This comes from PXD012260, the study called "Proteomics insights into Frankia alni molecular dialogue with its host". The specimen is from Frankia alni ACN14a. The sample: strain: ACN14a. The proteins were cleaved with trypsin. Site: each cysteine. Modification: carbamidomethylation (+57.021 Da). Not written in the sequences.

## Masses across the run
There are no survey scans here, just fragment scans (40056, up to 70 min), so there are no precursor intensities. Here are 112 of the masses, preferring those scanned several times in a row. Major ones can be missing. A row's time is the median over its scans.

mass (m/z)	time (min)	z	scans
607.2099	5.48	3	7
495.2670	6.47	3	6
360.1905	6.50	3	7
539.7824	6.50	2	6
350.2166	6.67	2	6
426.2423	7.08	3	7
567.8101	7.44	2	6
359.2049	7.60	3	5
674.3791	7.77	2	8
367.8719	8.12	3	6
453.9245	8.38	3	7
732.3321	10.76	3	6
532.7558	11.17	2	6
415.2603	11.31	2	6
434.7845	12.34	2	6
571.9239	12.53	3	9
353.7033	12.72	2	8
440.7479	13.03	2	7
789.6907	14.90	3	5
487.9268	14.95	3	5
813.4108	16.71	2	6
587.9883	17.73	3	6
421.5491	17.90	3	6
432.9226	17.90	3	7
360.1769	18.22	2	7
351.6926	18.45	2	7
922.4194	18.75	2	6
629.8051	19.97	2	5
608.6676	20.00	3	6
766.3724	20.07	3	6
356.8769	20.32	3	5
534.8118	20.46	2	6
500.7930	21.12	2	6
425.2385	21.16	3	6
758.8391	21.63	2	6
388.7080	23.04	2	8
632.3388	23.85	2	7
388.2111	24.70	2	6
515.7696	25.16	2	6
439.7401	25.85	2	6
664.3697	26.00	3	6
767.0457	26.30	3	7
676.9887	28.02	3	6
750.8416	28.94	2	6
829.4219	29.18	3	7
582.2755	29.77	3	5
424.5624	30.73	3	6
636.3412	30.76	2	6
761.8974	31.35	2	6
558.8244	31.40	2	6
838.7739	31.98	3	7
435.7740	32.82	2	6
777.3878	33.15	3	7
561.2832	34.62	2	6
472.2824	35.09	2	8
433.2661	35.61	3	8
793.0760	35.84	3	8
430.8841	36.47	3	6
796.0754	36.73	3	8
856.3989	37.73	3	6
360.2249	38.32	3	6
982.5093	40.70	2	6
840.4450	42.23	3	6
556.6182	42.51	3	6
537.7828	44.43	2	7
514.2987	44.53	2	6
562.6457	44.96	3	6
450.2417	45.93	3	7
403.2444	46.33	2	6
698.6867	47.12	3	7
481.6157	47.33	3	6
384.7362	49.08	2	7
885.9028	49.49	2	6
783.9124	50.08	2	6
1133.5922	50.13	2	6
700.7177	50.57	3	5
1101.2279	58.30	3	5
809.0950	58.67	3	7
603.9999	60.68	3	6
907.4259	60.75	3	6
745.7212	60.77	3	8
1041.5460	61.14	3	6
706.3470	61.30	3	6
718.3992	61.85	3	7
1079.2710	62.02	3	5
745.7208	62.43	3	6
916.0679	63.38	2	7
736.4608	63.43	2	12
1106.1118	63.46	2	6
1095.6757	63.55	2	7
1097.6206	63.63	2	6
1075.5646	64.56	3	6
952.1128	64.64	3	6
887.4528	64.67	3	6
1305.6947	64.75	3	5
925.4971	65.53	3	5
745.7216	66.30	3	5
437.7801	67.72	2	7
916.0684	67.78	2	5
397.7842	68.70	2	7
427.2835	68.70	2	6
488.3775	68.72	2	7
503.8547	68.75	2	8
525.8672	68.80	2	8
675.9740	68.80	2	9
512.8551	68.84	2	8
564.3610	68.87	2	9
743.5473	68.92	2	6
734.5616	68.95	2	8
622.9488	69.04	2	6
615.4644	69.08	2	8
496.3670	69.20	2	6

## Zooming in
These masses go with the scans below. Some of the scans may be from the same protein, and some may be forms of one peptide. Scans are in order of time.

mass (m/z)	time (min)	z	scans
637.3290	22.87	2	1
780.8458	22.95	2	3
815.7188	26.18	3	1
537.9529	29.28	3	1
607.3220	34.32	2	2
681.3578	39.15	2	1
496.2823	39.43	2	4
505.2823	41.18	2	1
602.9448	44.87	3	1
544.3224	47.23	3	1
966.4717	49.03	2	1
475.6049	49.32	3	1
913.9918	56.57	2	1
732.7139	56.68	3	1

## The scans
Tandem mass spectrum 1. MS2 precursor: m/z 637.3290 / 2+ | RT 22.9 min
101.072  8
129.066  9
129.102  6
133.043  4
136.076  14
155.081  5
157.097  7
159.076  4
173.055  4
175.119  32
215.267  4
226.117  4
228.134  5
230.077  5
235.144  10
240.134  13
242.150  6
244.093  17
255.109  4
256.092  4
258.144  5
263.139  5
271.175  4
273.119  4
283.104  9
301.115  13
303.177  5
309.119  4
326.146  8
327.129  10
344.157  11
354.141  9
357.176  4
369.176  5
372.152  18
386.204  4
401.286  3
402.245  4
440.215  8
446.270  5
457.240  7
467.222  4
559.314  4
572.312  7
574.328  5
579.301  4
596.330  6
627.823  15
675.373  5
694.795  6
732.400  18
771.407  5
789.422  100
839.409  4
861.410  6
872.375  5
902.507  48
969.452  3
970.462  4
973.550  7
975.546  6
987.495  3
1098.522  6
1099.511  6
Interpreted peaks:
- 175.119: y1
- 446.270: y4
- 574.328: y5
- 675.373: y6
- 732.400: y7
- 789.422: y8
- 902.507: y9
- 973.550: y10
- 129.066: b2
- 244.093: b3
- 301.115: b4
- 372.152: b5
- 771.407: y8-H2O
- 283.104: b4-H2O
- 354.141: b5-H2O
- 467.222: b6-H2O
- 101.072: a2
- 273.119: a4
- 344.157: a5
- 173.055: internal GD
- 228.134: internal LGG
- 230.077: internal GDG
- 242.150: internal GAL
- 357.176: internal DGAL
First choice: AGDGALGGTQTAVR [0.99]
Protein: AAA domain-containing protein (FRAAL6830, Q0RAT7)
Probably co-isolated: ASVYVCEEEQDGHVQR (3+), giving b2 159.076, b3 258.144, y2 303.177, y3 402.245, y5 596.330, y7 839.409

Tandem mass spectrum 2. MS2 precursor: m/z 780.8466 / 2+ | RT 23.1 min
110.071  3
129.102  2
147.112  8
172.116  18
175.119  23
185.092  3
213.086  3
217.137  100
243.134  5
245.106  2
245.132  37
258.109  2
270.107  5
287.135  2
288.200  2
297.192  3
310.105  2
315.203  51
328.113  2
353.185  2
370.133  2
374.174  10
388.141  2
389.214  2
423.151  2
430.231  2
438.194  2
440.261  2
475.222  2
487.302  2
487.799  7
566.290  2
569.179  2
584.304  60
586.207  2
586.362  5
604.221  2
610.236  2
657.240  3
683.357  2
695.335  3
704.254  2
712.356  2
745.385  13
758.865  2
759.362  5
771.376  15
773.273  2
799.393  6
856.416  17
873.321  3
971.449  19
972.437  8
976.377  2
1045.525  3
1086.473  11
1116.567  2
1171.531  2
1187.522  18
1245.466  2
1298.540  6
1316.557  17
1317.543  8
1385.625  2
Interpreted peaks: none made
First choice: none found

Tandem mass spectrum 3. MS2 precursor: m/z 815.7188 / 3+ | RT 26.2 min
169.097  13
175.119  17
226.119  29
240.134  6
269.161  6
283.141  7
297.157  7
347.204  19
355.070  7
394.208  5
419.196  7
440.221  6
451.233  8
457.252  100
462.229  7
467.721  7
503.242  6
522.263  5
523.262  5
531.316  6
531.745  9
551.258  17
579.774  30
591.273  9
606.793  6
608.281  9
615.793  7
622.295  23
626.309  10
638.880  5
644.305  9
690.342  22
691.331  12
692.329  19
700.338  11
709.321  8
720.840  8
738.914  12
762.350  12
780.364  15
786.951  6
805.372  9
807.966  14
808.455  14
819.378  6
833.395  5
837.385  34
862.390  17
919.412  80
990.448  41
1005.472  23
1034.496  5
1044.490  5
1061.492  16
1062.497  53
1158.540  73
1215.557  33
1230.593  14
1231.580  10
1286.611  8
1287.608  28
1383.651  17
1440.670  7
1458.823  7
Interpreted peaks:
- 175.119: y1
- 347.204: y3
- 462.229: y4
- 591.273: y5
- 690.342: y6
- 805.372: y7
- 862.390: y8
- 919.412: y9
- 990.448: y10
- 1061.492: y11
- 1158.540: y12
- 579.774: y12^2+
- 1215.557: y13
- 608.281: y13^2+
- 1383.651: y15
- 692.329: y15^2+
- 1440.670: y16
- 720.840: y16^2+
- 833.395: y19^2+
- 551.258: b5
- 622.295: b6
- 709.321: b7
- 780.364: b8
- 837.385: b9
- 419.196: b9^2+
- 467.721: b10^2+
- 1005.472: b11
- 503.242: b11^2+
- 1062.497: b12
- 1230.593: b14
- 615.793: b14^2+
- 1287.608: b15
- 644.305: b15^2+
- 762.350: b8-H2O
- 819.378: b9-H2O
- 1044.490: b12-H2O
- 606.793: b14-H2O^2+
- 523.262: a5
- 1034.496: a12
- 169.097: internal PA
- 226.119: internal AGP
- 240.134: internal PAA
- 283.141: internal GPAG
- 297.157: internal AGPA
- 394.208: internal PAGPA
- 451.233: internal PAGPAG
First choice: HGEQVASAGPAGPAGPAAGGDVEDTAR [0.99]
Protein: Oxidoreductase (FRAAL0915, Q0RS84)

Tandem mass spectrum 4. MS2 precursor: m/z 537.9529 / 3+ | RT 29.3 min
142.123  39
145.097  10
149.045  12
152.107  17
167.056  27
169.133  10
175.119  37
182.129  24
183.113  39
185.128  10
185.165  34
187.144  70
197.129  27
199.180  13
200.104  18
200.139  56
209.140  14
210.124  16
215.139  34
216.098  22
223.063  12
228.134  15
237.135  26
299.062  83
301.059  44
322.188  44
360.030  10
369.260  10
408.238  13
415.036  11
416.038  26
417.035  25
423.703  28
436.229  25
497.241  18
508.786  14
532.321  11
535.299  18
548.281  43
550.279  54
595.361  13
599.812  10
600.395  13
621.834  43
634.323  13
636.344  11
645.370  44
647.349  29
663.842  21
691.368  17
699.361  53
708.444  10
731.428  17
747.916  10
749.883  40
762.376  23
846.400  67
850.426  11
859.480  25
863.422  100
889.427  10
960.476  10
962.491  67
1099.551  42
Interpreted peaks:
- 175.119: y1
- 548.281: y5
- 647.349: y6
- 762.376: y7
- 863.422: y8
- 962.491: y9
- 1099.551: y10
- 550.279: y10^2+
- 599.812: y11^2+
- 663.842: y13^2+
- 699.361: y14^2+
- 749.883: y15^2+
- 215.139: b2
- 846.400: y8-NH3
- 423.703: y8-NH3^2+
- 197.129: b2-H2O
- 731.428: b8-H2O
- 187.144: a2
- 200.104: internal AGA
- 209.140: internal VH-CO
- 216.098: internal TN
- 228.134: internal GAV
- 237.135: internal VH
First choice: LTAGAVHVTDVTNASR [0.99]
Protein: Glycerol kinase (glpK, Q0RH26)

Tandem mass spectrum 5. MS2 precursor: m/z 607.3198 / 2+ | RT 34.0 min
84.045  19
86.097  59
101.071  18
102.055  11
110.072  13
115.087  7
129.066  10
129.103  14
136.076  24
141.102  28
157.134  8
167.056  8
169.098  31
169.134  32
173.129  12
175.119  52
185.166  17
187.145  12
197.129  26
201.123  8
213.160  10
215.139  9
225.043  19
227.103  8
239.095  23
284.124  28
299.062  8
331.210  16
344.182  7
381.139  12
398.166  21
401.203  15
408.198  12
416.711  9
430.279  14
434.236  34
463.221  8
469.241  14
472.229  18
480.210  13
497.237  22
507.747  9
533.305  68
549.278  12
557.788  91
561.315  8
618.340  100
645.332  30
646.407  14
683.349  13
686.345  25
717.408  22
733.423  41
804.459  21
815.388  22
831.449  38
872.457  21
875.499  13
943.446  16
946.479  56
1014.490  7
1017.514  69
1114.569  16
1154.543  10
Interpreted peaks:
- 175.119: y1
- 331.210: y3
- 430.279: y4
- 561.315: y5
- 618.340: y6
- 717.408: y7
- 831.449: y8
- 946.479: y9
- 1017.514: y10
- 1114.569: y11
- 557.788: y11^2+
- 197.129: b2
- 497.237: b5
- 549.278: y11-NH3^2+
- 480.210: b5-NH3
- 169.134: a2
- 469.241: a5
- 141.102: internal PA-CO
- 169.098: internal PA
- 284.124: internal PAD
- 398.166: internal PADN
First choice: VPADNVGMVGVR [0.99]
Protein: CarD-like transcriptional regulator (FRAAL6525, Q0RBN6)

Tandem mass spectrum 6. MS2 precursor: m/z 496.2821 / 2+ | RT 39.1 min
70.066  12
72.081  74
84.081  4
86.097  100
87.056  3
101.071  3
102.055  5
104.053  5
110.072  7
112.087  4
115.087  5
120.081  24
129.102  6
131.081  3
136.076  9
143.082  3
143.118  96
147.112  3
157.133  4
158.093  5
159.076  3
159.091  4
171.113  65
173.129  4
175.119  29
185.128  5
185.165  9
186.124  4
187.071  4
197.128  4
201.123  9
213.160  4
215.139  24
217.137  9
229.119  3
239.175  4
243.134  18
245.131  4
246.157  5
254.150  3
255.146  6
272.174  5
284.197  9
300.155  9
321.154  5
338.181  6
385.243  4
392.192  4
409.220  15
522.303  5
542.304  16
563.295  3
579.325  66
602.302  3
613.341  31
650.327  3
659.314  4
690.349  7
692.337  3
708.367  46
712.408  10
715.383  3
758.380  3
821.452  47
Interpreted peaks:
- 175.119: y1
- 338.181: y2
- 409.220: y3
- 522.303: y4
- 579.325: y5
- 708.367: y6
- 821.452: y7
- 171.113: b2
- 284.197: b3
- 158.093: y1-NH3
- 321.154: y2-NH3
- 392.192: y3-NH3
- 143.118: a2
- 157.133: internal IA-CO
- 159.076: internal EG-CO
- 185.128: internal IA
- 185.165: internal VL-CO
- 187.071: internal EG
- 213.160: internal VL
- 215.139: internal LE-CO
- 243.134: internal LE
- 300.155: internal LEG
- 72.081: immonium V
- 86.097: immonium L/I
- 102.055: immonium E
- 112.087: immonium R-NH3
- 136.076: immonium Y
First choice: AVLEGIAYR [0.99]
Protein: Glycerol kinase (glpK, Q0RH26)

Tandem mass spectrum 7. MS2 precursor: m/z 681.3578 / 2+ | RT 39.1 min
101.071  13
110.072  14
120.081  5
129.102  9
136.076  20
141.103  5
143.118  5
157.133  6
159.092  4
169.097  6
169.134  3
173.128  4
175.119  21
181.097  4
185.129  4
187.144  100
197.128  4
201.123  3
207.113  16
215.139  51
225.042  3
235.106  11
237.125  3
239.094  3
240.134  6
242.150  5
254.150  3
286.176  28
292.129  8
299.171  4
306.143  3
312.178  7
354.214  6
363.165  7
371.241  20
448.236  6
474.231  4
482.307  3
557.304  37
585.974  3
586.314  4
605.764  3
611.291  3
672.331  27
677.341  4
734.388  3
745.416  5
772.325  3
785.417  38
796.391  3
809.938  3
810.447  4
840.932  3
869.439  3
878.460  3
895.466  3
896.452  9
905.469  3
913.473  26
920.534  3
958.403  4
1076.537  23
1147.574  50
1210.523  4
Interpreted peaks:
- 175.119: y1
- 371.241: y3
- 557.304: y5
- 672.331: y6
- 785.417: y7
- 913.473: y8
- 1076.537: y9
- 1147.574: y10
- 215.139: b2
- 286.176: b3
- 354.214: y3-NH3
- 895.466: y8-H2O
- 896.452: y8-NH3
- 448.236: y8-H2O^2+
- 197.128: b2-H2O
- 187.144: a2
- 157.133: internal IA-CO
- 185.129: internal IA
- 207.113: internal AY-CO
- 235.106: internal AY
- 242.150: internal QL
- 292.129: internal YQ
- 363.165: internal AYQ
- 101.071: immonium Q
- 136.076: immonium Y
First choice: TIAYQLDGEPVR [0.99]
Protein: Glycerol kinase (glpK, Q0RH26)

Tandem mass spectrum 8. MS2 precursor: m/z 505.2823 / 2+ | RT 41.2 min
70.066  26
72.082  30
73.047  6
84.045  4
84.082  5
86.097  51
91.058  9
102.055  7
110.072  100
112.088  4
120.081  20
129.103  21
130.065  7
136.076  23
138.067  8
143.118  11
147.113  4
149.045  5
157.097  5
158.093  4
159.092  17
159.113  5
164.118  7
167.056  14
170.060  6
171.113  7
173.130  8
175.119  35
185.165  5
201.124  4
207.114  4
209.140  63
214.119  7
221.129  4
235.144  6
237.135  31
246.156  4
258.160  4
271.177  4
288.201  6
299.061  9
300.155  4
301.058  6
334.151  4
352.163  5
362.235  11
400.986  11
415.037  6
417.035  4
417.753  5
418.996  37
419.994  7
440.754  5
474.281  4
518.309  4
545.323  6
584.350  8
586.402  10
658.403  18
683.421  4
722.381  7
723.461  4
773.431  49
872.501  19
Interpreted peaks:
- 175.119: y1
- 288.201: y2
- 474.281: y3
- 545.323: y4
- 658.403: y5
- 773.431: y6
- 872.501: y7
- 237.135: b2
- 352.163: b3
- 158.093: y1-NH3
- 271.177: y2-NH3
- 334.151: b3-H2O
- 209.140: a2
- 300.155: internal DLA
- 72.082: immonium V
- 86.097: immonium L/I
- 110.072: immonium H
- 112.088: immonium R-NH3
- 159.092: immonium W
First choice: HVDLAWIR [0.99]
Protein: Oxidoreductase (FRAAL0915, Q0RS84)

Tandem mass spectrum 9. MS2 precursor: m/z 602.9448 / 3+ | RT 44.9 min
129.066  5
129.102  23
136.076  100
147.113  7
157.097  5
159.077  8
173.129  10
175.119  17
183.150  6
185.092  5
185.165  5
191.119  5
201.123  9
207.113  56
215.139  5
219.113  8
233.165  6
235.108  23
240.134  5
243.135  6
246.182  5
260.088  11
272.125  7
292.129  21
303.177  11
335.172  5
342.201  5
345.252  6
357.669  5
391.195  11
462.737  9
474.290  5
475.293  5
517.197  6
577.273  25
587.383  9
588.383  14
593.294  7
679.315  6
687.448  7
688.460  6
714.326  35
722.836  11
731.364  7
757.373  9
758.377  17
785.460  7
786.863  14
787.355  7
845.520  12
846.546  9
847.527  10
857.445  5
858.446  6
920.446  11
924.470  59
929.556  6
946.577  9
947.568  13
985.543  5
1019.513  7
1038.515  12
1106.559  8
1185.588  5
Interpreted peaks:
- 175.119: y1
- 391.195: y3
- 577.273: y4
- 714.326: y5
- 357.669: y5^2+
- 924.470: y7
- 462.737: y7^2+
- 1038.515: y8
- 1185.588: y9
- 593.294: y9^2+
- 679.315: y11^2+
- 722.836: y12^2+
- 786.863: y14^2+
- 235.108: b2
- 292.129: b3
- 207.113: a2
- 129.066: internal AG
- 159.077: internal AS
- 260.088: internal SGD
- 136.076: immonium Y
First choice: YAGASGDFNPIHWSER [0.99]
Protein: MaoC-like domain-containing protein (FRAAL1061, Q0RRT9)

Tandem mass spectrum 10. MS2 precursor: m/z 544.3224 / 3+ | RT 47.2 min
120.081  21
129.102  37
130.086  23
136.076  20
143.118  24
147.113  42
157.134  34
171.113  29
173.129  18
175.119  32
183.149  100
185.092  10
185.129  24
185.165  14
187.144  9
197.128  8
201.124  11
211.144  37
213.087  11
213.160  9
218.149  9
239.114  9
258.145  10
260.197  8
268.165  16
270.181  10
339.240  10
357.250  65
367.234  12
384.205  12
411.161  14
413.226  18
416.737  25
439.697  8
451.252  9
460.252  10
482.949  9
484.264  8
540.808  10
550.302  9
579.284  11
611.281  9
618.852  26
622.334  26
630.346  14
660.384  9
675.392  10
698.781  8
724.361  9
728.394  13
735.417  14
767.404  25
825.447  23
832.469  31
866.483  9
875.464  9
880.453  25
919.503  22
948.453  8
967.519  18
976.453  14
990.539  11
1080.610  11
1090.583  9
Interpreted peaks:
- 147.113: y1
- 260.197: y2
- 357.250: y3
- 630.346: y6
- 767.404: y7
- 384.205: y7^2+
- 866.483: y8
- 967.519: y9
- 484.264: y9^2+
- 1080.610: y10
- 540.808: y10^2+
- 618.852: y12^2+
- 675.392: y13^2+
- 482.949: y14^3+
- 185.129: b2
- 129.102: y1-H2O
- 130.086: y1-NH3
- 339.240: y3-H2O
- 157.134: a2
- 268.165: internal PIG
- 270.181: internal IGV
- 367.234: internal PIGV
- 411.161: internal HSAD
First choice: LAPIGVITVHSADPLK [0.99]
Protein: Uncharacterized protein (FRAAL0135, Q0RUC6)
Probably co-isolated: VASPLNYLGR (2+), giving b2 171.113, y1 175.119, b3 258.145, y5 622.334, y6 735.417, y7 832.469, y8 919.503, y9 990.539

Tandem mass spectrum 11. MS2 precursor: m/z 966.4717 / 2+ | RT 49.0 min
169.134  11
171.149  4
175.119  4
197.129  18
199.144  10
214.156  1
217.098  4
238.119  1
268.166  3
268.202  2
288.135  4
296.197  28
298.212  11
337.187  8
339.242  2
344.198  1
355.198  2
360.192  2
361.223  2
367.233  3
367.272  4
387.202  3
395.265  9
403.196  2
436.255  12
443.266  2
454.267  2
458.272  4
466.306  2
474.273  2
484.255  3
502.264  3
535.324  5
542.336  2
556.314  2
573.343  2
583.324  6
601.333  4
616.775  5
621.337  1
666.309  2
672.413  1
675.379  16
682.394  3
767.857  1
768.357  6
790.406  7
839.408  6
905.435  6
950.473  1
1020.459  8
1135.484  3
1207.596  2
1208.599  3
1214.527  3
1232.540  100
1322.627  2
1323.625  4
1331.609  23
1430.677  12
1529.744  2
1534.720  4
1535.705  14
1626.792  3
Interpreted peaks:
- 175.119: y1
- 361.223: y3
- 675.379: y7
- 790.406: y8
- 905.435: y9
- 1020.459: y10
- 1135.484: y11
- 1232.540: y12
- 616.775: y12^2+
- 1331.609: y13
- 666.309: y13^2+
- 1430.677: y14
- 1529.744: y15
- 1626.792: y16
- 403.196: b4
- 502.264: b5
- 601.333: b6
- 443.266: y4-NH3
- 1214.527: y12-H2O
- 217.098: b2-H2O
- 288.135: b3-H2O
- 484.255: b5-H2O
- 583.324: b6-H2O
- 682.394: b7-H2O
- 474.273: a5
- 573.343: a6
- 169.134: internal PV-CO
- 171.149: internal VV-CO
- 197.129: internal PV
- 199.144: internal VV
- 268.166: internal APV
- 296.197: internal PVV
- 298.212: internal VVV
- 355.198: internal SAPV
- 367.233: internal APVV
- 395.265: internal PVVV
First choice: FSAPVVVPDDDDGASVSVR [0.99]
Protein: MaoC-like domain-containing protein (FRAAL1061, Q0RRT9)

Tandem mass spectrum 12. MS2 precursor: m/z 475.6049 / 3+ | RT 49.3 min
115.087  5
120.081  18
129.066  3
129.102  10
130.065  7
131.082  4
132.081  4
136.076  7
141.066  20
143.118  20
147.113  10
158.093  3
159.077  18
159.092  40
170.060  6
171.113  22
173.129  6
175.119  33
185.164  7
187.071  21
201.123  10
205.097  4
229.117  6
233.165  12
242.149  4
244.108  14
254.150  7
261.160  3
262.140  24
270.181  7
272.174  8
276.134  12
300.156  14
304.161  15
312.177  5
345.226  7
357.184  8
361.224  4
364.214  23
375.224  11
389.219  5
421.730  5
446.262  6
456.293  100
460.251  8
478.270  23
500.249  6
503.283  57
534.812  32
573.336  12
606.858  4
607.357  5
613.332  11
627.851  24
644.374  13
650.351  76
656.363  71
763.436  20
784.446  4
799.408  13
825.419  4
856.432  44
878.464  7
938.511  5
Interpreted peaks:
- 175.119: y1
- 456.293: y4
- 364.214: y6^2+
- 421.730: y7^2+
- 478.270: y8^2+
- 534.812: y9^2+
- 627.851: y10^2+
- 656.363: y11^2+
- 171.113: b2
- 158.093: y1-NH3
- 825.419: y7-NH3
- 938.511: y8-NH3
- 143.118: a2
- 500.249: internal LDRD
- 159.092: immonium W
First choice: IGWILDRDPALR [0.99]
Protein: Glycerol kinase (glpK, Q0RH26)

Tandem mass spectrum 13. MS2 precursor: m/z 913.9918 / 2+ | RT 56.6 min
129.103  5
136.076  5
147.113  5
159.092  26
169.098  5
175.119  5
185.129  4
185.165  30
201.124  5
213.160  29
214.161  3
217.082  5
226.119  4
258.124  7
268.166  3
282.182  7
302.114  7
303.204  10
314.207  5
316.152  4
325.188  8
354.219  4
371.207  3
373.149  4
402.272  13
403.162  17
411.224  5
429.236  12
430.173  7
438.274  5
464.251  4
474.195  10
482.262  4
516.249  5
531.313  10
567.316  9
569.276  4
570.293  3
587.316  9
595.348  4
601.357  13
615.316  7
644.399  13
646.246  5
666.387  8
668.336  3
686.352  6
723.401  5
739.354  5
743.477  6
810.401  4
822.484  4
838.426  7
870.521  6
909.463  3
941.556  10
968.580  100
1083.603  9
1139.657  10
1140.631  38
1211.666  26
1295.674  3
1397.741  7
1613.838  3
Interpreted peaks:
- 147.113: y1
- 303.204: y3
- 402.272: y4
- 531.313: y5
- 644.399: y6
- 968.580: y10
- 1083.603: y11
- 1140.631: y12
- 1211.666: y13
- 1397.741: y14
- 213.160: b2
- 314.207: b3
- 429.236: b4
- 615.316: b5
- 686.352: b6
- 1295.674: b13
- 129.103: y1-H2O
- 411.224: b4-H2O
- 668.336: b6-H2O
- 185.165: a2
- 587.316: a5
- 201.124: internal VT
- 217.082: internal TD
- 226.119: internal PGA
- 258.124: internal WA
- 302.114: internal DW
- 316.152: internal VTD
- 325.188: internal PGAV
- 373.149: internal DWA
- 403.162: internal TDW
- 430.173: internal DWAG
- 438.274: internal PGAVL
- 567.316: internal PGAVLE
- 159.092: immonium W
First choice: LVTDWAGDPGAVLEVGVK at M+1 [0.99]
Protein: MaoC-like domain-containing protein (FRAAL1061, Q0RRT9)

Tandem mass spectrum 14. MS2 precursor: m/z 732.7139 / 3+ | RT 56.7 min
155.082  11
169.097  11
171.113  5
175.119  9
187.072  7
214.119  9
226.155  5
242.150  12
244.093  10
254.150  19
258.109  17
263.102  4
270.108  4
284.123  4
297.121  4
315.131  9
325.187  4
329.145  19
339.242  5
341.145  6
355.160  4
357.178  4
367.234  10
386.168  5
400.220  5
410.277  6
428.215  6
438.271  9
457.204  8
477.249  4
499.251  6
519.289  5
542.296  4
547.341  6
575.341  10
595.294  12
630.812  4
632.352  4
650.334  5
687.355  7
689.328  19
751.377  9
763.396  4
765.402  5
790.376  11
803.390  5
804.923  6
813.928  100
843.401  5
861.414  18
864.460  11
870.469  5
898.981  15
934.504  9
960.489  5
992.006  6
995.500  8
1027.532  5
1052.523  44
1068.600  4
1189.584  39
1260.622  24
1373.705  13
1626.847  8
Interpreted peaks:
- 175.119: y1
- 519.289: y5
- 650.334: y6
- 751.377: y7
- 864.460: y8
- 995.500: y9
- 1052.523: y10
- 1189.584: y11
- 595.294: y11^2+
- 1260.622: y12
- 630.812: y12^2+
- 1373.705: y13
- 687.355: y13^2+
- 765.402: y15^2+
- 1626.847: y16
- 813.928: y16^2+
- 870.469: y17^2+
- 898.981: y18^2+
- 934.504: y19^2+
- 992.006: y20^2+
- 1027.532: y21^2+
- 214.119: b3
- 329.145: b4
- 457.204: b6
- 804.923: y16-H2O^2+
- 155.082: internal PG
- 171.113: internal GL
- 187.072: internal AD
- 244.093: internal DAG
- 254.150: internal PGV
- 258.109: internal AAD
- 315.131: internal ADAG
- 325.187: internal GLPG
- 357.178: internal DAGL
- 367.234: internal LPGV
- 438.271: internal PGVLA
First choice: AAADAGLPGVLAHGMLTMATATR [0.99]
Protein: MaoC-like domain-containing protein (FRAAL1061, Q0RRT9)
Probably co-isolated: IQEGFLDFDATVATPDQMAK (3+), giving b2 242.150, b4 428.215, y4 477.249, y6 689.328, y7 790.376, b7 803.390, y8 861.414, y9 960.489

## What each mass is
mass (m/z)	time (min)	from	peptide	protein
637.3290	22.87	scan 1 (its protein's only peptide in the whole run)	AGDGALGGTQTAVR	AAA domain-containing protein (Q0RAT7) (rests on one peptide)
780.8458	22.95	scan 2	not assigned	-
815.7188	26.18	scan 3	HGEQVASAGPAGPAGPAAGGDVEDTAR	Oxidoreductase (Q0RS84)
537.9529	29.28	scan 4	LTAGAVHVTDVTNASR	glpK
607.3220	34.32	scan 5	VPADNVGMVGVR	CarD-like transcriptional regulator (Q0RBN6)
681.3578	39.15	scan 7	TIAYQLDGEPVR	glpK
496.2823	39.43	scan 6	AVLEGIAYR	glpK
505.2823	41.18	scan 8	HVDLAWIR	Oxidoreductase (Q0RS84)
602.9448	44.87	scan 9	YAGASGDFNPIHWSER	MaoC-like domain-containing protein (Q0RRT9)
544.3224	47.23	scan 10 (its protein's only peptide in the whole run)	LAPIGVITVHSADPLK	Uncharacterized protein (Q0RUC6) (rests on one peptide)
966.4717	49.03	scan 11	FSAPVVVPDDDDGASVSVR	MaoC-like domain-containing protein (Q0RRT9)
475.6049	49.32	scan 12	IGWILDRDPALR	glpK
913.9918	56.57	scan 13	LVTDWAGDPGAVLEVGVK at M+1	MaoC-like domain-containing protein (Q0RRT9)
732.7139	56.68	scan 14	AAADAGLPGVLAHGMLTMATATR	MaoC-like domain-containing protein (Q0RRT9)

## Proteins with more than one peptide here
- Scans 3 and 8: 2 peptides of Oxidoreductase (FRAAL0915, Q0RS84). These scans cover residues 143-150 and 215-241 of its 370 residues.
- Scans 4, 6, 7 and 12: 4 peptides of Glycerol kinase (glpK, Q0RH26). These scans cover residues 145-156, 177-192, 293-304 and 384-392 of its 520 residues.
- Scans 9, 11, 13 and 14: 4 peptides of MaoC-like domain-containing protein (FRAAL1061, Q0RRT9). These scans cover residues 31-106 of its 142 residues.